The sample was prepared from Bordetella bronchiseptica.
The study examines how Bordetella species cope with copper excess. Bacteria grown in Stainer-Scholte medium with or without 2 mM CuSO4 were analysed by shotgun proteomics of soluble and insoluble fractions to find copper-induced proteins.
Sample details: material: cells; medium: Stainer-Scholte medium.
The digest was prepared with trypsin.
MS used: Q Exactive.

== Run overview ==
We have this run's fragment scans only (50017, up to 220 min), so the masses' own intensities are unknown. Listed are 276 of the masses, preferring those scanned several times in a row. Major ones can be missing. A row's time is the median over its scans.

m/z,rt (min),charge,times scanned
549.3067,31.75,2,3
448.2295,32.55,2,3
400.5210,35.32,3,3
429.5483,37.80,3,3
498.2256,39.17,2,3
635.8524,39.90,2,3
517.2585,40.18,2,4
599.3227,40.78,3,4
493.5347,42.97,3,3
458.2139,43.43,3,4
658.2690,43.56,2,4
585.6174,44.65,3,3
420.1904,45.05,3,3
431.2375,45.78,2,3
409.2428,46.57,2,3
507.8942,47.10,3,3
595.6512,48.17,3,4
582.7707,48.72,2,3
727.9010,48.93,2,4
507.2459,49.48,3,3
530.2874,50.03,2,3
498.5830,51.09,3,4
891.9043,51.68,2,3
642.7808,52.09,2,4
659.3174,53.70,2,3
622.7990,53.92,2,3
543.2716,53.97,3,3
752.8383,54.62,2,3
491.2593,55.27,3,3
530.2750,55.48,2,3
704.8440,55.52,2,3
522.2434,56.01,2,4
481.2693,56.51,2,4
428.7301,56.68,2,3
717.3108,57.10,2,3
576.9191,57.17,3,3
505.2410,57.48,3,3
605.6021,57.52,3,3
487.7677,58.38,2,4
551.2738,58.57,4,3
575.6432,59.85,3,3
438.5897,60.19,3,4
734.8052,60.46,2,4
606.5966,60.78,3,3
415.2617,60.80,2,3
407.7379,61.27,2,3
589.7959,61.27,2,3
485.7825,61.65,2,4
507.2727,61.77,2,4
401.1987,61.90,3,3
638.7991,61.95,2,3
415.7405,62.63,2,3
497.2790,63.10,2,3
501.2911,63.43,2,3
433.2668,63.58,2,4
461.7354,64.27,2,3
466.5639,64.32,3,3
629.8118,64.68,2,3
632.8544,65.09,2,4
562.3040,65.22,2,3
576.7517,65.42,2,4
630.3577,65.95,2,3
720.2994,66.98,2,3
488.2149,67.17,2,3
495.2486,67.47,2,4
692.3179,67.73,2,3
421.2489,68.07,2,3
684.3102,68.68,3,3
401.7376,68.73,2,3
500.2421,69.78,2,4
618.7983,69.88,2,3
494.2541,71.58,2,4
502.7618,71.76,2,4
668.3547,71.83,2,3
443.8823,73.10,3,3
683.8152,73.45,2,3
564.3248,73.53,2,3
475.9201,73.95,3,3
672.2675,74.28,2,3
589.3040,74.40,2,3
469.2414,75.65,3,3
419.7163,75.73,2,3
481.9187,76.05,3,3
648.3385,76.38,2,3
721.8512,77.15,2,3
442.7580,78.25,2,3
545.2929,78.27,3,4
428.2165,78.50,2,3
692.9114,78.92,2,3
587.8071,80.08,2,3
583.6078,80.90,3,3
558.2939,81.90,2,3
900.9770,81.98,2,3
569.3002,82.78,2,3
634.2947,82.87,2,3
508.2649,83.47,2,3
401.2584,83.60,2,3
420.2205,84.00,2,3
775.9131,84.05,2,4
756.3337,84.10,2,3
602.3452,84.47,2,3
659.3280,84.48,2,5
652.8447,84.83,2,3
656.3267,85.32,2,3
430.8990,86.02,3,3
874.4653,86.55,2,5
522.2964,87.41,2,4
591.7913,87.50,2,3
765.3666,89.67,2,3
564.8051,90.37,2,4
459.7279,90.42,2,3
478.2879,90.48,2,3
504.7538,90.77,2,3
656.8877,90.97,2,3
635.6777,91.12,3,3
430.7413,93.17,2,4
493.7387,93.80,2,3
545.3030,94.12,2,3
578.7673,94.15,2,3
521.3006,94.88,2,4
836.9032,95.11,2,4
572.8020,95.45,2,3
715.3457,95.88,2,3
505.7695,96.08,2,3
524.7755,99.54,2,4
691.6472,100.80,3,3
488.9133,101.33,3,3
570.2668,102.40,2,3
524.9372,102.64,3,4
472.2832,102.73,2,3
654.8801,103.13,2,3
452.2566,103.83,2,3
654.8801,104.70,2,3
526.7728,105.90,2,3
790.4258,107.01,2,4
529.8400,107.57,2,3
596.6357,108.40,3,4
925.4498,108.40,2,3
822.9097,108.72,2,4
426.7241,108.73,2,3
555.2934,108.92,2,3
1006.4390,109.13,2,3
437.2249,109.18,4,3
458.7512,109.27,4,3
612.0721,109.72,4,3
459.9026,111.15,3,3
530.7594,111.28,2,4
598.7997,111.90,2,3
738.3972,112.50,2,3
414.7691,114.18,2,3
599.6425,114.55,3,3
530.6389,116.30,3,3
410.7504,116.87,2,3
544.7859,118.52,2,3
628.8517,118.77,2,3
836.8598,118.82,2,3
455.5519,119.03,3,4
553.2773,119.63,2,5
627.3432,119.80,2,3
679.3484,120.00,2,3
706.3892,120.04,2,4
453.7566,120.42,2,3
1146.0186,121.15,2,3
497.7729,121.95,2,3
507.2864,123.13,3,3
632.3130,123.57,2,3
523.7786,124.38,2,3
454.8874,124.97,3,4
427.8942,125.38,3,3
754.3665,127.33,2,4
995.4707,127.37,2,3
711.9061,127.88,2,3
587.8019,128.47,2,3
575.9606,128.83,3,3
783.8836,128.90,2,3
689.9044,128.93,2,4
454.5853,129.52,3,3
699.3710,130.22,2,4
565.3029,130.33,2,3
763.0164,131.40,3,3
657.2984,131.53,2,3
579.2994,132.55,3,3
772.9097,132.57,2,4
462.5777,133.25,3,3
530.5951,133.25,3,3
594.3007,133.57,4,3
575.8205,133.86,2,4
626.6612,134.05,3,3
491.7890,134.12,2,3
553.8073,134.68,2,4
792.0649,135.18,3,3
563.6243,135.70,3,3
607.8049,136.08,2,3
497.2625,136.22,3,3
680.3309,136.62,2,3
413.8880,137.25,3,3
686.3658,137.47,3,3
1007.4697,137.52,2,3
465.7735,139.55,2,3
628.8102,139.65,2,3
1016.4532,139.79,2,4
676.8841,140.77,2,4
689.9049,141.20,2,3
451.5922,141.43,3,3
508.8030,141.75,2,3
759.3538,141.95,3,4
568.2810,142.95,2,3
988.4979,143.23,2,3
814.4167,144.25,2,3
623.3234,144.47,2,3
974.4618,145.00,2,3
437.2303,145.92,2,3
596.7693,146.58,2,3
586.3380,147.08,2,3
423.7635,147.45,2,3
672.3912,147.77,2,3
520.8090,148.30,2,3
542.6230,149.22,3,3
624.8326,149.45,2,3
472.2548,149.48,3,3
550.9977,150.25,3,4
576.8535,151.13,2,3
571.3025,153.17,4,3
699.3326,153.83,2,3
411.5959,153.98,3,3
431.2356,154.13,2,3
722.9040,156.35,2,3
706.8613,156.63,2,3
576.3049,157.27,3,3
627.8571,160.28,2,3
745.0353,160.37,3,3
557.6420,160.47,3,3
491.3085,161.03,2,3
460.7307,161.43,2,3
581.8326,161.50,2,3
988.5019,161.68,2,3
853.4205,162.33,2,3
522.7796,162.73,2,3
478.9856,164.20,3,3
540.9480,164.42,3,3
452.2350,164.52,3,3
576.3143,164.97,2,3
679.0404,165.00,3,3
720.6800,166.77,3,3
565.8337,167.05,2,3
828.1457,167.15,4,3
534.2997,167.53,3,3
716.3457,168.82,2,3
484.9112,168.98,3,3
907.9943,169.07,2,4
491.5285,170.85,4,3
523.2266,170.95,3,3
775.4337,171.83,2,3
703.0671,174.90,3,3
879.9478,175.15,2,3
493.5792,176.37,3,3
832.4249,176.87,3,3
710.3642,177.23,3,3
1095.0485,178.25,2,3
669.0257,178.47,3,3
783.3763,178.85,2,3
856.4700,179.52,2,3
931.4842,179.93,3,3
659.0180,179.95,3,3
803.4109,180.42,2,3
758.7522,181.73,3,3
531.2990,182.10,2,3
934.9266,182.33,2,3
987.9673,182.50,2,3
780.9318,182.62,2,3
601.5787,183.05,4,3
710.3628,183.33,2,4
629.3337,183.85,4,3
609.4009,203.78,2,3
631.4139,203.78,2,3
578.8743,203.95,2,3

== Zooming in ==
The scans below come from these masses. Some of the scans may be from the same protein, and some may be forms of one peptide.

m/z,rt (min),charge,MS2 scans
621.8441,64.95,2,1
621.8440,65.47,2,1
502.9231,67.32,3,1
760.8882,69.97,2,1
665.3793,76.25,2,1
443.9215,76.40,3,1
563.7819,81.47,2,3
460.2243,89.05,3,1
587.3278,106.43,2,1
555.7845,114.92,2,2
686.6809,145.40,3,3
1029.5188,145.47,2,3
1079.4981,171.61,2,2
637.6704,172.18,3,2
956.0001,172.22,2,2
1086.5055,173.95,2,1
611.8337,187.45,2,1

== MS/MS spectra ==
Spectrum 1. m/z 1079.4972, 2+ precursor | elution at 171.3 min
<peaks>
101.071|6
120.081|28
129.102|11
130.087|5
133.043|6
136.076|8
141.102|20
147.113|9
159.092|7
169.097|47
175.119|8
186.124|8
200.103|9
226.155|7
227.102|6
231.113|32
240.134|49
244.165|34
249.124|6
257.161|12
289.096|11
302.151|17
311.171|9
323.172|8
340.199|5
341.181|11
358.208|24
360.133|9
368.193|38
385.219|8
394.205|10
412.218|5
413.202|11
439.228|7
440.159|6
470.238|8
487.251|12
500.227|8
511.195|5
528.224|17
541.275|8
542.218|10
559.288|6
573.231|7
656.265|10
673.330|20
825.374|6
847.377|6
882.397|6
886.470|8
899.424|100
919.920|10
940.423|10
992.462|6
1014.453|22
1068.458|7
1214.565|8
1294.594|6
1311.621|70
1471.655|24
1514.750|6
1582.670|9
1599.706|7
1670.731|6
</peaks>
Peak assignments: 101.071 Q immonium | 120.081 F immonium | 129.102 y1-H2O | 130.087 y1-NH3 | 133.043 C(cam) immonium | 141.102 int. AP-CO | 147.113 y1 | 159.092 W immonium | 169.097 int. AP | 200.103 int. AQ | 226.155 y2-H2O | 227.102 int. PE | 231.113 b2-H2O | 240.134 int. APA | 244.165 y2 | 249.124 b2 | 289.096 int. QC(cam) | 302.151 b3-H2O | 311.171 int. APAA | 340.199 y3-H2O | 341.181 y3-NH3 | 358.208 y3 | 360.133 int. AQC(cam) | 368.193 int. PAAQ | 413.202 int. PSID | 470.238 b5-H2O | 487.251 y4 | 528.224 int. PAAQC(cam) | 541.275 b6-H2O | 559.288 b6 | 656.265 int. PEWEN | 673.330 y5 | 847.377 b8 | 882.397 y7-NH3 | 899.424 y7 | 919.920 y16++ | 1014.453 y8 | 1214.565 y10 | 1294.594 y11-NH3 | 1311.621 y11 | 1471.655 y12 | 1582.670 y13-NH3 | 1599.706 y13
Candidate: FTAPAAQC(cam)PSIDPEWENPK
Confidence in the match: firm
Protein: Phosphoenolpyruvate carboxykinase [GTP] (pckG, Q7WJQ9)

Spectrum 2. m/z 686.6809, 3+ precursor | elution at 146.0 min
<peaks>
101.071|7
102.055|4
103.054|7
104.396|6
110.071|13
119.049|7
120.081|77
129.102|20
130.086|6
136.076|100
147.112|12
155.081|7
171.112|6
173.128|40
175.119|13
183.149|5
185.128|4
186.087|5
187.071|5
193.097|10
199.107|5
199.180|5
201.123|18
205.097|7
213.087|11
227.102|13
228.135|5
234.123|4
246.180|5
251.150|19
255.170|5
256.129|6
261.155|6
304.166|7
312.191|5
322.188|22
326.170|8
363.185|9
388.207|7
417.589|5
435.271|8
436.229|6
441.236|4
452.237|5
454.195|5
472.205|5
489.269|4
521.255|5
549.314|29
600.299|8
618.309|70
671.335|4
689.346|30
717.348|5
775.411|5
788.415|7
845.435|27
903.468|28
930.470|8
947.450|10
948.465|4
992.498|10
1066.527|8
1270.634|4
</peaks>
Peak assignments: 102.055 E immonium | 110.071 H immonium | 120.081 F immonium | 129.102 y1-H2O | 130.086 y1-NH3 | 136.076 Y immonium | 147.112 y1 | 155.081 int. PG | 171.112 int. VA | 185.128 int. AI | 199.107 int. PE-CO | 205.097 int. FG | 227.102 int. PE | 228.135 int. IN | 251.150 b2 | 256.129 int. PGT | 304.166 int. FGV | 322.188 b3 | 363.185 y3 | 388.207 b7++ | 435.271 b4 | 436.229 int. HAIN | 452.237 b9++ | 472.205 int. PGTSE | 521.255 y5 | 549.314 b5 | 600.299 y6-H2O | 618.309 y6 | 671.335 y7-H2O | 689.346 y7 | 775.411 b7 | 788.415 y8 | 845.435 y9 | 903.468 b9 | 992.498 y10 | 1066.527 b10
Candidate: LHAINPEAGYFGVAPGTSEK
Confidence in the match: firm
Protein: Phosphoenolpyruvate carboxykinase [GTP] (pckG, Q7WJQ9)

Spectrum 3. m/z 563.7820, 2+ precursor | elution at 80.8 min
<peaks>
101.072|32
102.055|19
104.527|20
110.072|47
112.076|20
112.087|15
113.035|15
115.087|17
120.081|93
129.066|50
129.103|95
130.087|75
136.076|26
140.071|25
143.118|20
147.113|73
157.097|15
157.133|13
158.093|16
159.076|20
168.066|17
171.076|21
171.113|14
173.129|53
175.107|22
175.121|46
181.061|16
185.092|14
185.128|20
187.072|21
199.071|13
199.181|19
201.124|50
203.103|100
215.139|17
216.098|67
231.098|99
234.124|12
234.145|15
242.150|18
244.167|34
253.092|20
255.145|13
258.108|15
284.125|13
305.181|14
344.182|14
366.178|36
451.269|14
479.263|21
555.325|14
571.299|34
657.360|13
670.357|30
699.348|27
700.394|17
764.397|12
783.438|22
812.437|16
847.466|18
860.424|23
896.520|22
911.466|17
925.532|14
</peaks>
Peak assignments: 120.081 F immonium | 129.103 y1-H2O | 130.087 y1-NH3 | 147.113 y1 | 199.071 b2-NH3 | 216.098 b2 | 700.394 y7-CH4SO | 764.397 y7 | 847.466 y8-CH4SO | 911.466 y8
Candidate: TNFNAM(ox)ATLK
Confidence in the match: good
Protein: Phosphoenolpyruvate carboxykinase [GTP] (pckG, Q7WJQ9)
Another precursor seems to contribute: TELIDHIASK [z=2] - 231.098 b2 | 234.145 y2 | 305.181 y3 | 344.182 b3 | 555.325 y5 | 783.438 y7 | 896.520 y8

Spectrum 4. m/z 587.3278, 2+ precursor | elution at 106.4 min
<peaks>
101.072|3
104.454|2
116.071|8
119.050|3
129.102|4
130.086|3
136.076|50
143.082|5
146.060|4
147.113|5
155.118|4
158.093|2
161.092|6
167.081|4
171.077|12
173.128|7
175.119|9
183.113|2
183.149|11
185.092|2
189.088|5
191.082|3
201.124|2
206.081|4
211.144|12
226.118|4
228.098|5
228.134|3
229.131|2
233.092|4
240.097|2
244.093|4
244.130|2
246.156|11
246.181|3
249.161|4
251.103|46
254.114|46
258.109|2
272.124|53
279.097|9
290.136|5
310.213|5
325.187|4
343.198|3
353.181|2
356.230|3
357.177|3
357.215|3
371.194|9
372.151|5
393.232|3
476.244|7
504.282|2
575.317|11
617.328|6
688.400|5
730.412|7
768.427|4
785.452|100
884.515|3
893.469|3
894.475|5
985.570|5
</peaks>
Peak assignments: 158.093 y1-NH3 | 161.092 a2 | 171.077 b2-H2O | 173.128 int. TV-CO | 175.119 y1 | 183.113 int. TV-H2O | 183.149 int. PL-CO | 189.088 b2 | 201.124 int. TV | 211.144 int. PL | 229.131 y2-NH3 | 246.156 y2 | 272.124 b3-H2O | 290.136 b3 | 310.213 int. VPL | 371.194 b4-H2O | 393.232 y7++ | 476.244 y4 | 575.317 y5 | 688.400 y6 | 768.427 y7-NH3 | 785.452 y7 | 884.515 y8 | 985.570 y9
Candidate: STTVPLVTEAR
Confidence in the match: firm
Protein: Phosphoenolpyruvate carboxykinase [GTP] (pckG, Q7WJQ9)

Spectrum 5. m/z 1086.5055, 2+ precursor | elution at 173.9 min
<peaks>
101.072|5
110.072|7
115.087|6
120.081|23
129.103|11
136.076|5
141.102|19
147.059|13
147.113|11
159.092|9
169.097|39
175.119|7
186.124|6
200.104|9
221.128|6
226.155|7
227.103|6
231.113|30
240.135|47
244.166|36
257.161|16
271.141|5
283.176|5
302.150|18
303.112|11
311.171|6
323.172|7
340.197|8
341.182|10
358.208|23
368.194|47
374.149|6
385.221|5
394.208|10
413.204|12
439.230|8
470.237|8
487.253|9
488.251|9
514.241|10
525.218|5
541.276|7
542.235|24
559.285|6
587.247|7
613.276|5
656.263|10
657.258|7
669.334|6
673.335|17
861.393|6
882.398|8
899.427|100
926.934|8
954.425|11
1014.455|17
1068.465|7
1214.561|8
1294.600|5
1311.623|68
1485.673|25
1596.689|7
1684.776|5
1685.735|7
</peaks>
Relative to scan 1, this peptide measures about 14.02 Da heavier. The peaks in common include that scan's y2, y3, y4, y5, y7, y8, y10 and y11. Moved by the same mass, divided by the ion's charge: that scan's b8 to 861.393, y12 to 1485.673, y16++ to 926.934.
Peak assignments: 101.072 Q immonium | 120.081 F immonium | 129.103 y1-H2O | 141.102 int. AP-CO | 147.113 y1 | 159.092 W immonium | 169.097 int. AP | 200.104 int. AQ | 221.128 a2 | 226.155 y2-H2O | 227.103 int. PE | 231.113 b2-H2O | 240.135 int. APA | 244.166 y2 | 271.141 int. AAQ | 302.150 b3-H2O | 303.112 int. QC(pam) | 311.171 int. APAA | 340.197 y3-H2O | 341.182 y3-NH3 | 358.208 y3 | 368.194 int. PAAQ | 374.149 int. AQC(pam) | 413.204 int. PSID | 470.237 b5-H2O | 487.253 y4 | 488.251 b5 | 541.276 b6-H2O | 559.285 b6 | 669.334 b7-H2O | 673.335 y5 | 861.393 b8 | 882.398 y7-NH3 | 899.427 y7 | 926.934 y16++ | 1014.455 y8 | 1214.561 y10 | 1294.600 y11-NH3 | 1311.623 y11 | 1485.673 y12 | 1596.689 y13-NH3 | 1684.776 y14
Candidate: FTAPAAQC(pam)PSIDPEWENPK
Confidence in the match: good
Protein: Phosphoenolpyruvate carboxykinase [GTP] (pckG, Q7WJQ9)

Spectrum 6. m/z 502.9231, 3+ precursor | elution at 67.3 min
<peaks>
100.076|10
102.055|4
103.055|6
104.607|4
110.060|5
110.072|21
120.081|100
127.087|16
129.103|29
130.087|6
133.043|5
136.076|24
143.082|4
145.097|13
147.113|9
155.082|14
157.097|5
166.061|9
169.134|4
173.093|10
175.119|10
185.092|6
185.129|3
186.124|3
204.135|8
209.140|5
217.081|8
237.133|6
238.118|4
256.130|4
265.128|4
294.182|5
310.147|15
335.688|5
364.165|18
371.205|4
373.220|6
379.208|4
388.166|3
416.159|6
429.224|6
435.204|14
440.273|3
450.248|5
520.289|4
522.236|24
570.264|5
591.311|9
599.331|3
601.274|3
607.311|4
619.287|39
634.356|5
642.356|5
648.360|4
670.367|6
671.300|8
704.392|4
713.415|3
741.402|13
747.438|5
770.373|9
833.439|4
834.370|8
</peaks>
Peak assignments: 110.072 H immonium | 120.081 F immonium | 129.103 y1-H2O | 130.087 y1-NH3 | 133.043 C(cam) immonium | 136.076 Y immonium | 143.082 int. AA | 147.113 y1 | 157.097 int. PS-CO | 185.092 int. PS | 186.124 y2-H2O | 204.135 y2 | 209.140 int. HV-CO | 237.133 int. HV | 238.118 int. PSA-H2O | 256.130 int. PSA | 310.147 y6++ | 335.688 b6++ | 364.165 y3 | 371.205 b7++ | 379.208 int. HVAA | 416.159 int. PSAC(cam) | 429.224 b3 | 435.204 y4 | 522.236 y5 | 599.331 b5 | 601.274 y6-H2O | 619.287 y6 | 670.367 b6 | 713.415 a7 | 741.402 b7
Candidate: KYHVAAAFPSAC(cam)GK
Confidence in the match: firm
Protein: Phosphoenolpyruvate carboxykinase [GTP] (pckG, Q7WJQ9)

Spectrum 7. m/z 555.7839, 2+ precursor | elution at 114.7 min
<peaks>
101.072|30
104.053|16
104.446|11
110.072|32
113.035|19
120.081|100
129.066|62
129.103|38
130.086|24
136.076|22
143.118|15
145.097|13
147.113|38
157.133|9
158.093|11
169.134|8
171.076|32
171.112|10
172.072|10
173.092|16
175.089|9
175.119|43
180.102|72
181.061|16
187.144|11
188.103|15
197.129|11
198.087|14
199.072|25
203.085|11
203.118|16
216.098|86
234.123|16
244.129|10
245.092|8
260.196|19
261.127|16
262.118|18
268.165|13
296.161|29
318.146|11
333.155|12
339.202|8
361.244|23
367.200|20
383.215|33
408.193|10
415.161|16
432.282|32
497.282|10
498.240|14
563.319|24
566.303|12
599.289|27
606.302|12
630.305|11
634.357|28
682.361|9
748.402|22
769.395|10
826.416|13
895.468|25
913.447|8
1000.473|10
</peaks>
Against scan 3, the neutral mass is about 16.00 Da lighter. The peaks in common include scan 3's b2 and y1. Shifted by that mass: scan 3's y7 to 748.402, y8 to 895.468.
Peak assignments: 104.053 M immonium | 120.081 F immonium | 129.103 y1-H2O | 130.086 y1-NH3 | 147.113 y1 | 188.103 a2 | 198.087 b2-H2O | 199.072 b2-NH3 | 216.098 b2 | 260.196 y2 | 333.155 int. FNA | 361.244 y3 | 432.282 y4 | 563.319 y5 | 634.357 y6 | 748.402 y7 | 895.468 y8
Candidate: TNFNAMATLK
Confidence in the match: firm
Protein: Phosphoenolpyruvate carboxykinase [GTP] (pckG, Q7WJQ9)
Another precursor seems to contribute: LM(ox)FMQSSGGLTDAHR [z=3] - 175.119 y1 | 261.127 b2 | 383.215 y3 | 408.193 b3 | 498.240 y4 | 599.289 y5 | 769.395 y7 | 826.416 y8 | 913.447 y9 | 1000.473 y10

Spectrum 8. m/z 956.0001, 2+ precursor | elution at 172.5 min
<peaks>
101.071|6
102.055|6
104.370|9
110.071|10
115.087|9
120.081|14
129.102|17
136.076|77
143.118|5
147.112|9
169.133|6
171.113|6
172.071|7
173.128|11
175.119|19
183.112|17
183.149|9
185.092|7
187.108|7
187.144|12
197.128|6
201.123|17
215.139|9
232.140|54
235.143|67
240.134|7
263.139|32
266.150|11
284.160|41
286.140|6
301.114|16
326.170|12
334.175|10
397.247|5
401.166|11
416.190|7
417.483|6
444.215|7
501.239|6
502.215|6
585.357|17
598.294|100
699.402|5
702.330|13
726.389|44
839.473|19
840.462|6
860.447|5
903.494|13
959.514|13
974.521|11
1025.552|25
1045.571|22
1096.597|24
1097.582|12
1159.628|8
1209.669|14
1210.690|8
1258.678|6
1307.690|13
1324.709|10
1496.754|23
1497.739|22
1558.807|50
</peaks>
Peak assignments: 143.118 int. IG-CO | 171.113 int. IG | 173.128 a2 | 175.119 y1 | 183.112 b2-H2O | 187.144 int. TI-CO | 197.128 int. TI-H2O | 201.123 b2 | 215.139 int. TI | 232.140 y2 | 284.160 b3-H2O | 286.140 int. IGD | 397.247 b4-H2O | 401.166 int. IGDD | 444.215 y4 | 501.239 y5 | 598.294 y6 | 702.330 b7 | 726.389 y7 | 839.473 y8 | 1025.552 y9 | 1096.597 y10 | 1209.669 y11 | 1324.709 y12 | 1496.754 y14
Candidate: VTTIGDDIAWIKPGPDGR
Confidence in the match: firm
Protein: Phosphoenolpyruvate carboxykinase [GTP] (pckG, Q7WJQ9)

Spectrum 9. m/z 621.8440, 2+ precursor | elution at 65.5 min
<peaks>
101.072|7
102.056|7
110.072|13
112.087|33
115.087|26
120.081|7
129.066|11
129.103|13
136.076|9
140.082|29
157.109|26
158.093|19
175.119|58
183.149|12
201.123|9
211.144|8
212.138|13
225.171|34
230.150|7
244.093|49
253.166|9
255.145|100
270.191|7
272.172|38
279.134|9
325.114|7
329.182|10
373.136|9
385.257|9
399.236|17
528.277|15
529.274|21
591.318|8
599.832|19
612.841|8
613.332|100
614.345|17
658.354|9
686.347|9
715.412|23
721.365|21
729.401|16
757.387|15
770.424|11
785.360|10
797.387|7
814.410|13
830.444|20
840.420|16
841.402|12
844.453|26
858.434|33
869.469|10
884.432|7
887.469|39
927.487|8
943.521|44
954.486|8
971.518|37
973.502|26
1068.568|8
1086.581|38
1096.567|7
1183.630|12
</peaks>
Peak assignments: 101.072 int. GA-CO | 102.056 E immonium | 112.087 R-NH3 immonium | 129.066 int. GA | 157.109 y1-H2O | 158.093 y1-NH3 | 175.119 y1 | 183.149 int. LP-CO | 211.144 int. LP | 253.166 b2-NH3 | 255.145 y2-NH3 | 270.191 b2 | 272.172 y2 | 385.257 y3 | 399.236 b3 | 528.277 b4 | 612.841 prec-H2O++ | 613.332 prec-NH3++ | 658.354 a6 | 686.347 b6 | 715.412 y7 | 757.387 b7 | 840.420 b8-H2O | 841.402 b8-NH3 | 844.453 y8 | 858.434 b8 | 943.521 a9 | 954.486 b9-NH3 | 971.518 b9 | 973.502 y9 | 1068.568 b10 | 1086.581 y10
Candidate: RLEETGATLPR
Confidence in the match: firm
Protein: Phosphoenolpyruvate carboxykinase [GTP] (pckG, Q7WJQ9)

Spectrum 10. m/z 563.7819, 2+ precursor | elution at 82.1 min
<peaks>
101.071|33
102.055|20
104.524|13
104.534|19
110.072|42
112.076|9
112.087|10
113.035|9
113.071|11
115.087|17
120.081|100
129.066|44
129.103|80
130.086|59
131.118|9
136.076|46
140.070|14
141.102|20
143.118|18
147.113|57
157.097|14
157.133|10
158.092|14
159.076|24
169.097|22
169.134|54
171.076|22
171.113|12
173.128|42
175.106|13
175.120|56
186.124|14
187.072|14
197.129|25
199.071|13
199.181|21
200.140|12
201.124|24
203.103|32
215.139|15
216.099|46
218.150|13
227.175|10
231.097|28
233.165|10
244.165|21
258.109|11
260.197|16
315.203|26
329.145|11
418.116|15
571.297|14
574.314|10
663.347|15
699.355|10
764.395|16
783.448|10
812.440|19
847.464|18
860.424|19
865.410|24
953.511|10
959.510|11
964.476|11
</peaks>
Same precursor as scan 3. The peaks in common include scan 3's b2, y1 and y7.
Peak assignments: 120.081 F immonium | 129.103 y1-H2O | 130.086 y1-NH3 | 147.113 y1 | 199.071 b2-NH3 | 216.099 b2 | 260.197 y2 | 764.395 y7 | 847.464 y8-CH4SO
Candidate: TNFNAM(ox)ATLK
Confidence in the match: good
Protein: Phosphoenolpyruvate carboxykinase [GTP] (pckG, Q7WJQ9)

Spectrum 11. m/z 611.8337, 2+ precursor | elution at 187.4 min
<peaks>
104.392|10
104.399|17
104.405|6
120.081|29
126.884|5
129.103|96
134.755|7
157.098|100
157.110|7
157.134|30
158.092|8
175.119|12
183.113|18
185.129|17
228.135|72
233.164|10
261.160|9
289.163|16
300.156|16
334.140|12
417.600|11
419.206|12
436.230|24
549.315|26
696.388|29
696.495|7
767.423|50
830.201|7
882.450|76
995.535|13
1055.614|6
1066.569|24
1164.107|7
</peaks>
Peak assignments: 120.081 F immonium | 129.103 a2 | 157.098 b2 | 157.110 y1-H2O | 157.134 int. AI-CO | 158.092 y1-NH3 | 175.119 y1 | 185.129 int. AI | 228.135 b3 | 233.164 int. FI-CO | 261.160 int. FI | 289.163 y3 | 300.156 int. AID | 334.140 int. DAF | 419.206 y4-NH3 | 436.230 y4 | 549.315 y5 | 696.388 y6 | 767.423 y7 | 882.450 y8 | 995.535 y9 | 1066.569 y10
Candidate: GVAIDAFIFGGR
Confidence in the match: firm
Protein: Phosphoenolpyruvate carboxykinase [GTP] (pckG, Q7WJQ9)

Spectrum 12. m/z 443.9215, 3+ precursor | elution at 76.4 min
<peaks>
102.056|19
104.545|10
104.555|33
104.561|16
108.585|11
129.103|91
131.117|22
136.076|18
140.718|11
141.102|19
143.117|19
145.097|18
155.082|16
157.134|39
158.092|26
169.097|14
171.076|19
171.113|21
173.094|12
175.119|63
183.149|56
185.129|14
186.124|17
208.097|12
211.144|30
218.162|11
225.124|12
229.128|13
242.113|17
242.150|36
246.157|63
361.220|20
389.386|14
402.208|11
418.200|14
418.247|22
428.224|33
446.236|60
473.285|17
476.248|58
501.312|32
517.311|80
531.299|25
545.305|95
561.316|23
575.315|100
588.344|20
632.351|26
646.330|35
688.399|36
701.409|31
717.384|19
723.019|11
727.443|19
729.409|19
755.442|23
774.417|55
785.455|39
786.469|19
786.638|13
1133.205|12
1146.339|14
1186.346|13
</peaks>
Compared with scan 4, the neutral mass is about 156.10 Da heavier. Recurring here: that scan's y1, y2, y4, y5, y6 and y7. Shifted by that mass: that scan's b3 to 446.236 (b4 here).
Peak assignments: 102.056 E immonium | 158.092 y1-NH3 | 175.119 y1 | 229.128 y2-NH3 | 246.157 y2 | 428.224 b4-H2O | 446.236 b4 | 476.248 y4 | 517.311 a5 | 545.305 b5 | 575.315 y5 | 688.399 y6 | 727.443 a7 | 755.442 b7 | 785.455 y7
Candidate: RSTTVPLVTEAR
Confidence in the match: firm
Protein: Phosphoenolpyruvate carboxykinase [GTP] (pckG, Q7WJQ9)

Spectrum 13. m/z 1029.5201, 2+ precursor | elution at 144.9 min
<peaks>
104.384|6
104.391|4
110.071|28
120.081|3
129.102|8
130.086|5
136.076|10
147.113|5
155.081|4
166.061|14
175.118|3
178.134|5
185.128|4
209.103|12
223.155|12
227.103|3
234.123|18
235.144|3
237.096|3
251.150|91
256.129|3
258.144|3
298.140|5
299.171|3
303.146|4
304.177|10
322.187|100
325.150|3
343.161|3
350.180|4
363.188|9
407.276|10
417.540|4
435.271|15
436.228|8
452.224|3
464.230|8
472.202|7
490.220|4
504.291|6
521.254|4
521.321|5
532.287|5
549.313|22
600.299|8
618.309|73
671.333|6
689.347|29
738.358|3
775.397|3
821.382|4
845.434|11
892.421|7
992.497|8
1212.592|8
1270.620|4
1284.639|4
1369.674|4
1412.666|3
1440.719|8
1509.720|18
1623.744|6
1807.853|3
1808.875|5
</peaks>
The same neutral mass as scan 2, at another charge. Shared peaks include that scan's b7, y1, y3, y5, y6, y7, y9 and y10.
Peak assignments: 110.071 H immonium | 120.081 F immonium | 129.102 y1-H2O | 130.086 y1-NH3 | 136.076 Y immonium | 147.113 y1 | 155.081 int. PG | 185.128 int. AI | 209.103 int. HA | 223.155 a2 | 227.103 int. PE | 251.150 b2 | 256.129 int. PGT | 258.144 y2-H2O | 298.140 int. PEA | 299.171 int. AIN | 304.177 b3-H2O | 322.187 b3 | 343.161 int. PGTS | 363.188 y3 | 407.276 a4 | 435.271 b4 | 436.228 int. HAIN | 464.230 y4 | 472.202 int. PGTSE | 521.254 y5 | 521.321 a5 | 532.287 b5-NH3 | 549.313 b5 | 600.299 y6-H2O | 618.309 y6 | 671.333 y7-H2O | 689.347 y7 | 775.397 b7 | 845.434 y9 | 992.497 y10 | 1212.592 y12 | 1270.620 b12 | 1369.674 b13 | 1412.666 y14 | 1440.719 b14 | 1509.720 y15 | 1623.744 y16
Candidate: LHAINPEAGYFGVAPGTSEK
Confidence in the match: firm
Protein: Phosphoenolpyruvate carboxykinase [GTP] (pckG, Q7WJQ9)

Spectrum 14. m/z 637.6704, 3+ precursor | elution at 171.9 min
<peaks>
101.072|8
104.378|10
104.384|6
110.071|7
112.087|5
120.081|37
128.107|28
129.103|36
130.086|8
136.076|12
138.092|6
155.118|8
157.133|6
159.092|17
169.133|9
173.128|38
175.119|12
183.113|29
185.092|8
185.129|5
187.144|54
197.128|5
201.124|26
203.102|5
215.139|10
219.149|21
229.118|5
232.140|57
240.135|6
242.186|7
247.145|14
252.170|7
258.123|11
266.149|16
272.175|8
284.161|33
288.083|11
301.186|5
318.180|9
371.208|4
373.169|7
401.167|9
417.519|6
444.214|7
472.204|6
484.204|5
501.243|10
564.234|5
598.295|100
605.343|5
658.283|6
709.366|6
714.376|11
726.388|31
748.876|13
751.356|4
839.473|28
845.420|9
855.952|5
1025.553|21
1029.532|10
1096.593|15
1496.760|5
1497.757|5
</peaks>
The same neutral mass as scan 8, at another charge. The peaks in common include scan 8's y4, y5, y6, y7, y8, y9, y10 and y14.
Peak assignments: 112.087 R-NH3 immonium | 157.133 int. IA-CO | 159.092 W immonium | 173.128 a2 | 175.119 y1 | 183.113 b2-H2O | 185.092 int. TT-H2O | 185.129 int. IA | 187.144 int. TI-CO | 197.128 int. TI-H2O | 201.124 b2 | 203.102 int. TT | 215.139 int. TI | 229.118 int. DI | 232.140 y2 | 242.186 int. IK | 258.123 int. AW | 284.161 b3-H2O | 288.083 int. GDD | 371.208 int. IAW | 401.167 int. IGDD | 444.214 y4 | 501.243 y5 | 598.295 y6 | 605.343 y11++ | 709.366 y7-NH3 | 726.388 y7 | 748.876 y14++ | 839.473 y8 | 855.952 y16++ | 1025.553 y9 | 1096.593 y10 | 1496.760 y14 | 1497.757 y14 iso1
Candidate: VTTIGDDIAWIKPGPDGR
Confidence in the match: firm
Protein: Phosphoenolpyruvate carboxykinase [GTP] (pckG, Q7WJQ9)
Another precursor seems to contribute: FVALMGDLQGPK [z=2] - 247.145 b2 | 301.186 y3 | 318.180 b3 | 714.376 y7 | 845.420 y8

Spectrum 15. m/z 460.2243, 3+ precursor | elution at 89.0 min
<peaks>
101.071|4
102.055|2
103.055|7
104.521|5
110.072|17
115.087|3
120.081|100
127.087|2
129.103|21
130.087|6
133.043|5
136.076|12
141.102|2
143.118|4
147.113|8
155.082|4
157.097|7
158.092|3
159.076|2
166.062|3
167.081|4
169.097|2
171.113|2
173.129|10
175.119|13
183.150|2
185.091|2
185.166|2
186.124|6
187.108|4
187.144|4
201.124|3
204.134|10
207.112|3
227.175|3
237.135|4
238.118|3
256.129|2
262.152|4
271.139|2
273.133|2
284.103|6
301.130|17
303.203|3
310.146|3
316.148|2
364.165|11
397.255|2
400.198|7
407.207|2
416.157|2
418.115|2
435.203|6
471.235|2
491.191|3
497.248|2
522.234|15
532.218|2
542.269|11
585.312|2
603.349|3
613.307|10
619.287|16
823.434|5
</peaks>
Against scan 6, this peptide measures about 128.10 Da lighter. The peaks in common include scan 6's y1, y2, y3, y4, y5, y6 and y6++. Moved by the same mass: that scan's b3 to 301.130 (b2 here), b5 to 471.235 (b4 here), b6 to 542.269 (b5 here), b7 to 613.307 (b6 here).
Peak assignments: 110.072 H immonium | 120.081 F immonium | 129.103 y1-H2O | 130.087 y1-NH3 | 133.043 C(cam) immonium | 136.076 Y immonium | 143.118 int. VA-CO | 147.113 y1 | 157.097 int. PS-CO | 159.076 int. SA | 167.081 int. PS-H2O | 171.113 int. VA | 185.091 int. PS | 186.124 y2-H2O | 187.108 y2-NH3 | 204.134 y2 | 237.135 int. HV | 238.118 int. PSA-H2O | 256.129 int. PSA | 273.133 a2 | 301.130 b2 | 310.146 y6++ | 364.165 y3 | 400.198 b3 | 416.157 int. PSAC(cam) | 435.203 y4 | 471.235 b4 | 522.234 y5 | 542.269 b5 | 585.312 a6 | 613.307 b6 | 619.287 y6
Candidate: YHVAAAFPSAC(cam)GK
Confidence in the match: firm
Protein: Phosphoenolpyruvate carboxykinase [GTP] (pckG, Q7WJQ9)

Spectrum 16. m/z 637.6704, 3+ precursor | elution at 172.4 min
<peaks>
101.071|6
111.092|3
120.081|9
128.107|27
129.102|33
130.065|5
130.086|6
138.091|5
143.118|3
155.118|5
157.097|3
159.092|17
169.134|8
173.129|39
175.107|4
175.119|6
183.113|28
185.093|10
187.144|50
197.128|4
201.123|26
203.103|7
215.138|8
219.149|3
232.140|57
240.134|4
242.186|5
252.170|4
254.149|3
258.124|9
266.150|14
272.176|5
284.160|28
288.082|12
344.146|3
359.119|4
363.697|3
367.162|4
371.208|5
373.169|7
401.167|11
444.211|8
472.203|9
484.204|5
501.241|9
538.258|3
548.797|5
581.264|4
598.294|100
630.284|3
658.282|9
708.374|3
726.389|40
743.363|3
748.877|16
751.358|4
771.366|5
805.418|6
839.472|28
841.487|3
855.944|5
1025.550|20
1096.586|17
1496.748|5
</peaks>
Same precursor as scan 14. Recurring here: that scan's y6, y7, y8, y9, y10, y14, y14++ and y16++.
Peak assignments: 159.092 W immonium | 173.129 a2 | 175.107 int. TT-CO | 175.119 y1 | 183.113 b2-H2O | 185.093 int. TT-H2O | 187.144 int. TI-CO | 197.128 int. TI-H2O | 201.123 b2 | 203.103 int. TT | 215.138 int. TI | 232.140 y2 | 242.186 int. IK | 258.124 int. AW | 284.160 b3-H2O | 288.082 int. GDD | 344.146 int. DDI | 363.697 y7++ | 367.162 int. PGPD | 371.208 int. IAW | 401.167 int. IGDD | 501.241 y5 | 548.797 y10++ | 581.264 y6-NH3 | 598.294 y6 | 708.374 y7-H2O | 726.389 y7 | 748.877 y14++ | 805.418 y15++ | 839.472 y8 | 855.944 y16++ | 1025.550 y9 | 1096.586 y10 | 1496.748 y14
Candidate: VTTIGDDIAWIKPGPDGR
Confidence in the match: firm
Protein: Phosphoenolpyruvate carboxykinase [GTP] (pckG, Q7WJQ9)

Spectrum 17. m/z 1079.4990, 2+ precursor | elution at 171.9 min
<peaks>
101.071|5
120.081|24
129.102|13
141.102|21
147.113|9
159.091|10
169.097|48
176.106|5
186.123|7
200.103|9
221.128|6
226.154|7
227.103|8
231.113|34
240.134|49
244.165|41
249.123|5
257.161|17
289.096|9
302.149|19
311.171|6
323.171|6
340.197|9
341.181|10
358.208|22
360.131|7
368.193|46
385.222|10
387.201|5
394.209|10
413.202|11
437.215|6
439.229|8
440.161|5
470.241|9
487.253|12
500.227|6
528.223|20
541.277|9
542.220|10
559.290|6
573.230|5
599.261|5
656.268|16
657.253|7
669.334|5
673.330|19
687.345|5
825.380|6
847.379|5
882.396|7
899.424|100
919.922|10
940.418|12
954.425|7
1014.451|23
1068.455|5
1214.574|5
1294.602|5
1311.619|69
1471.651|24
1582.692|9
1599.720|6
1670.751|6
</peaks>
The same precursor as scan 1. Shared peaks include scan 1's y5, y7, y8, y10, y11, y12, y13 and y16++.
Peak assignments: 101.071 Q immonium | 120.081 F immonium | 129.102 y1-H2O | 141.102 int. AP-CO | 147.113 y1 | 159.091 W immonium | 169.097 int. AP | 200.103 int. AQ | 221.128 a2 | 226.154 y2-H2O | 227.103 int. PE | 231.113 b2-H2O | 240.134 int. APA | 244.165 y2 | 249.123 b2 | 289.096 int. QC(cam) | 302.149 b3-H2O | 311.171 int. APAA | 340.197 y3-H2O | 341.181 y3-NH3 | 358.208 y3 | 360.131 int. AQC(cam) | 368.193 int. PAAQ | 413.202 int. PSID | 470.241 b5-H2O | 487.253 y4 | 528.223 int. PAAQC(cam) | 541.277 b6-H2O | 559.290 b6 | 656.268 int. PEWEN | 669.334 b7-H2O | 673.330 y5 | 687.345 b7 | 847.379 b8 | 882.396 y7-NH3 | 899.424 y7 | 919.922 y16++ | 1014.451 y8 | 1214.574 y10 | 1294.602 y11-NH3 | 1311.619 y11 | 1471.651 y12 | 1582.692 y13-NH3 | 1599.720 y13 | 1670.751 y14
Candidate: FTAPAAQC(cam)PSIDPEWENPK
Confidence in the match: firm
Protein: Phosphoenolpyruvate carboxykinase [GTP] (pckG, Q7WJQ9)

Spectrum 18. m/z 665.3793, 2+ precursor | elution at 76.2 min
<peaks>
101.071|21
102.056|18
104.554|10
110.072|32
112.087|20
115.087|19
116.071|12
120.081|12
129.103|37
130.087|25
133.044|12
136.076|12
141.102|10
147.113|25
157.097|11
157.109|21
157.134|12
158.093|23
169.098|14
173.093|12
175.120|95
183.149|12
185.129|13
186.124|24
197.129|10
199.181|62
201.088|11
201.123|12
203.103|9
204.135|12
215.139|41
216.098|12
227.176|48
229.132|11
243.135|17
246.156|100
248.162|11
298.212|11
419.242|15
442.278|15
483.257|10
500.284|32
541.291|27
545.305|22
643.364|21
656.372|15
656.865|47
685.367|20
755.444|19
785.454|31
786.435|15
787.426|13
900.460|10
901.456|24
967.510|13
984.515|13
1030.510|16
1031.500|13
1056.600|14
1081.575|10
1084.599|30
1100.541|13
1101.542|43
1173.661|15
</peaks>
Same neutral mass as scan 12, at another charge and at about the same time. Shared peaks include scan 12's b5, b7, y1, y2 and y7.
Peak assignments: 102.056 E immonium | 112.087 R-NH3 immonium | 157.109 y1-H2O | 158.093 y1-NH3 | 175.120 y1 | 229.132 y2-NH3 | 246.156 y2 | 419.242 b8-NH3++ | 545.305 b5 | 656.372 prec-H2O++ | 656.865 prec-NH3++ | 755.444 b7 | 785.454 y7 | 1084.599 b10 | 1173.661 y11
Candidate: RSTTVPLVTEAR
Confidence in the match: good
Protein: Phosphoenolpyruvate carboxykinase [GTP] (pckG, Q7WJQ9)
Another precursor seems to contribute: ILAENTGQPVER [z=2] - 227.176 b2 | 298.212 b3 | 500.284 y4 | 685.367 y6 | 900.460 y8 | 1100.541 y10

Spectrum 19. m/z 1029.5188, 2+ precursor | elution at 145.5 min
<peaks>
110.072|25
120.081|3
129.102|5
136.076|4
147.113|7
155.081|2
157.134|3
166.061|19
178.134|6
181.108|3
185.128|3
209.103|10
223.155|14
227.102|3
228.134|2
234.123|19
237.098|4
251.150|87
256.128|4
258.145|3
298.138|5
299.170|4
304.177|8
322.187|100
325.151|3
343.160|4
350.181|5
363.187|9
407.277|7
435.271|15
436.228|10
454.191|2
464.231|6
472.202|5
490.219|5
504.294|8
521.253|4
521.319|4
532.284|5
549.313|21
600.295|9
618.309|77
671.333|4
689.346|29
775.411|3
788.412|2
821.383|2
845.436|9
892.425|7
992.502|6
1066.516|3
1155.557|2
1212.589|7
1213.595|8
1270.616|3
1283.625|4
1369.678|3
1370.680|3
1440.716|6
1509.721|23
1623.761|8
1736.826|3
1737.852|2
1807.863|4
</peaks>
The same neutral mass as scan 2, at another charge. The peaks in common include scan 2's y1, y3, y5, y6, y7, y8, y9 and y10.
Peak assignments: 110.072 H immonium | 120.081 F immonium | 129.102 y1-H2O | 136.076 Y immonium | 147.113 y1 | 155.081 int. PG | 157.134 int. AI-CO | 181.108 int. HA-CO | 185.128 int. AI | 209.103 int. HA | 223.155 a2 | 227.102 int. PE | 228.134 int. IN | 251.150 b2 | 256.128 int. PGT | 258.145 y2-H2O | 298.138 int. PEA | 299.170 int. AIN | 304.177 b3-H2O | 322.187 b3 | 343.160 int. PGTS | 363.187 y3 | 407.277 a4 | 435.271 b4 | 436.228 int. HAIN | 464.231 y4 | 472.202 int. PGTSE | 521.253 y5 | 521.319 a5 | 532.284 b5-NH3 | 549.313 b5 | 600.295 y6-H2O | 618.309 y6 | 671.333 y7-H2O | 689.346 y7 | 775.411 b7 | 788.412 y8 | 845.436 y9 | 992.502 y10 | 1155.557 y11 | 1212.589 y12 | 1213.595 b11 | 1270.616 b12 | 1283.625 y13 | 1369.678 b13 | 1370.680 b13 iso1 | 1440.716 b14 | 1509.721 y15 | 1623.761 y16
Candidate: LHAINPEAGYFGVAPGTSEK
Confidence in the match: firm
Protein: Phosphoenolpyruvate carboxykinase [GTP] (pckG, Q7WJQ9)

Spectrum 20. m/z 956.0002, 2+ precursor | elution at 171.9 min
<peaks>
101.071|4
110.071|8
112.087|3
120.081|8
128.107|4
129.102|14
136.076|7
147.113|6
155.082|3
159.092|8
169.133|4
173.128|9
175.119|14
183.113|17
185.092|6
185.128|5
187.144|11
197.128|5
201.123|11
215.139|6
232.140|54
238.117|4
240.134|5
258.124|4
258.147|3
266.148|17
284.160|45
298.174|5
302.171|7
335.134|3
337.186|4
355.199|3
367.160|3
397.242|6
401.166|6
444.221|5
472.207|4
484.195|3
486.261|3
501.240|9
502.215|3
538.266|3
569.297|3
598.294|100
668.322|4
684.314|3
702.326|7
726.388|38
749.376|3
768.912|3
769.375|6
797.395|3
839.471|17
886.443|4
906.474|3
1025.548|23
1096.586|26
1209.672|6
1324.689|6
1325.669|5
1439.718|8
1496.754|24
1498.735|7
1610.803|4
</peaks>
The same precursor as scan 8. Shared peaks include that scan's y6, y7, y8, y9, y10, y11, y12 and y14.
Peak assignments: 112.087 R-NH3 immonium | 155.082 int. PG | 159.092 W immonium | 173.128 a2 | 175.119 y1 | 183.113 b2-H2O | 185.128 int. IA | 187.144 int. TI-CO | 197.128 int. TI-H2O | 201.123 b2 | 215.139 int. TI | 232.140 y2 | 258.124 int. AW | 284.160 b3-H2O | 302.171 b3 | 367.160 int. PGPD | 397.242 b4-H2O | 401.166 int. IGDD | 444.221 y4 | 501.240 y5 | 569.297 b6-H2O | 598.294 y6 | 684.314 b7-H2O | 702.326 b7 | 726.388 y7 | 797.395 b8-H2O | 839.471 y8 | 886.443 b9 | 906.474 y17++ | 1025.548 y9 | 1096.586 y10 | 1209.672 y11 | 1324.689 y12 | 1439.718 y13 | 1496.754 y14
Candidate: VTTIGDDIAWIKPGPDGR
Confidence in the match: firm
Protein: Phosphoenolpyruvate carboxykinase [GTP] (pckG, Q7WJQ9)

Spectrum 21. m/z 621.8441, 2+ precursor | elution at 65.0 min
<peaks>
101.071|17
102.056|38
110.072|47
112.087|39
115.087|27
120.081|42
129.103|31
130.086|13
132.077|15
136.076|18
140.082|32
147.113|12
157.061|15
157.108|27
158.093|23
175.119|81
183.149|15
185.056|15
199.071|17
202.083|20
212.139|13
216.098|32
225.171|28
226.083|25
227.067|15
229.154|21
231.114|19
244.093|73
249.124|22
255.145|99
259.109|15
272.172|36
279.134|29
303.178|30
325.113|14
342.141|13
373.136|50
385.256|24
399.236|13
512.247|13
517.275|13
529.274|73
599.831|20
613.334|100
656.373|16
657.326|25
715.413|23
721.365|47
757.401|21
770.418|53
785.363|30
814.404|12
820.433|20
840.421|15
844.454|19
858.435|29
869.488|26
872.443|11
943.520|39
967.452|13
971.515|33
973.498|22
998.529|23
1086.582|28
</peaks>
The same precursor as scan 9. The peaks in common include that scan's b9, y1, y2, y3, y7, y8, y9 and y10.
Peak assignments: 102.056 E immonium | 112.087 R-NH3 immonium | 157.108 y1-H2O | 158.093 y1-NH3 | 175.119 y1 | 255.145 y2-NH3 | 272.172 y2 | 385.256 y3 | 399.236 b3 | 613.334 prec-NH3++ | 715.413 y7 | 840.421 b8-H2O | 844.454 y8 | 858.435 b8 | 943.520 a9 | 971.515 b9 | 973.498 y9 | 1086.582 y10
Candidate: RLEETGATLPR
Confidence in the match: firm
Protein: Phosphoenolpyruvate carboxykinase [GTP] (pckG, Q7WJQ9)

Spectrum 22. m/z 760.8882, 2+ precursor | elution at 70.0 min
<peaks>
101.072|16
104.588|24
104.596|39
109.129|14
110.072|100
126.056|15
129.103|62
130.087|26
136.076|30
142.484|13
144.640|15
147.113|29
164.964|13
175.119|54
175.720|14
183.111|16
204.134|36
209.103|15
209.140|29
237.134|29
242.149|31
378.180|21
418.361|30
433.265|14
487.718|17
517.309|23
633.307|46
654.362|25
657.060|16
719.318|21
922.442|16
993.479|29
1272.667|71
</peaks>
Peak assignments: 110.072 H immonium | 129.103 y1-H2O | 130.087 y1-NH3 | 136.076 Y immonium | 147.113 y1 | 204.134 y2 | 242.149 int. VAA | 378.180 y3 | 633.307 y6 | 922.442 y9 | 993.479 y10
Candidate: KYHVAAAFPSAC(pam)GK
Confidence in the match: tentative
Protein: Phosphoenolpyruvate carboxykinase [GTP] (pckG, Q7WJQ9), if the peptide is right

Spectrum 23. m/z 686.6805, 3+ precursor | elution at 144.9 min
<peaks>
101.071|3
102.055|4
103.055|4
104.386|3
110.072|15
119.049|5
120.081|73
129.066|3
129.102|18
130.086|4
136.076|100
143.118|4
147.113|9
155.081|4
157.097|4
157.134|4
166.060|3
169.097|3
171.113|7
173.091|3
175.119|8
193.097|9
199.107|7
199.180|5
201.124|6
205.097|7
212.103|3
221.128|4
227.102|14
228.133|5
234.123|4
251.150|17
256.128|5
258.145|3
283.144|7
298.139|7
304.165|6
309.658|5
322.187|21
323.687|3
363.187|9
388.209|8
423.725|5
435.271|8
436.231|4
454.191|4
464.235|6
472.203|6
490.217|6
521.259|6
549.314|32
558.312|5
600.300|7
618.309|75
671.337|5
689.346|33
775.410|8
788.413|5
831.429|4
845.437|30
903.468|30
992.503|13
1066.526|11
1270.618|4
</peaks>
Same precursor as scan 2. The peaks in common include that scan's y1, y3, y5, y6, y7, y8, y9 and y10.
Peak assignments: 101.071 int. AG-CO | 102.055 E immonium | 110.072 H immonium | 120.081 F immonium | 129.066 int. AG | 129.102 y1-H2O | 130.086 y1-NH3 | 136.076 Y immonium | 143.118 int. VA-CO | 147.113 y1 | 155.081 int. PG | 157.097 int. GV | 169.097 int. AP | 171.113 int. VA | 173.091 y3-H2O++ | 199.107 int. PE-CO | 205.097 int. FG | 212.103 int. NP | 227.102 int. PE | 228.133 int. IN | 251.150 b2 | 256.128 int. PGT | 258.145 y2-H2O | 298.139 int. PEA | 304.165 int. FGV | 309.658 y6++ | 322.187 b3 | 323.687 b6++ | 363.187 y3 | 388.209 b7++ | 423.725 b8++ | 435.271 b4 | 436.231 int. HAIN | 464.235 y4 | 472.203 int. PGTSE | 521.259 y5 | 549.314 b5 | 600.300 y6-H2O | 618.309 y6 | 671.337 y7-H2O | 689.346 y7 | 775.410 b7 | 788.413 y8 | 845.437 y9 | 903.468 b9 | 992.503 y10 | 1066.526 b10 | 1270.618 b12
Candidate: LHAINPEAGYFGVAPGTSEK
Confidence in the match: firm
Protein: Phosphoenolpyruvate carboxykinase [GTP] (pckG, Q7WJQ9)

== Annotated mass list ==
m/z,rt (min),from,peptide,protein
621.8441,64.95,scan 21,RLEETGATLPR,pckG
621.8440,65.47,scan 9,RLEETGATLPR,pckG
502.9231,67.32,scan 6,KYHVAAAFPSAC(cam)GK,pckG
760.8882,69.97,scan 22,KYHVAAAFPSAC(pam)GK (only a guess),"pckG, if the peptide is right"
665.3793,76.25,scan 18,RSTTVPLVTEAR,pckG
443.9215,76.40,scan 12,RSTTVPLVTEAR,pckG
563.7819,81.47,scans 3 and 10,TNFNAM(ox)ATLK,pckG
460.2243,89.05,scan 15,YHVAAAFPSAC(cam)GK,pckG
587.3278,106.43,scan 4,STTVPLVTEAR,pckG
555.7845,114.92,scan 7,TNFNAMATLK,pckG
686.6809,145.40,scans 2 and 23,LHAINPEAGYFGVAPGTSEK,pckG
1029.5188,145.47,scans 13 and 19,LHAINPEAGYFGVAPGTSEK,pckG
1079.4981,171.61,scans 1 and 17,FTAPAAQC(cam)PSIDPEWENPK,pckG
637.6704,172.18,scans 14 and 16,VTTIGDDIAWIKPGPDGR,pckG
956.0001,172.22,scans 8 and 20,VTTIGDDIAWIKPGPDGR,pckG
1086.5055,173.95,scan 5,FTAPAAQC(pam)PSIDPEWENPK,pckG
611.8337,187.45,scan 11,GVAIDAFIFGGR,pckG

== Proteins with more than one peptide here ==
- Scans 1, 2, 3, 4, 5, 6, 7, 8, 9, 10, 11, 12, 13, 14, 15, 16, 17, 18, 19, 20, 21 and 23: 10 peptides of Phosphoenolpyruvate carboxykinase [GTP] (pckG, Q7WJQ9). These scans cover residues 266-279, 296-343, 399-441 and 496-506 of its 618 residues. Scan 22 may belong here too.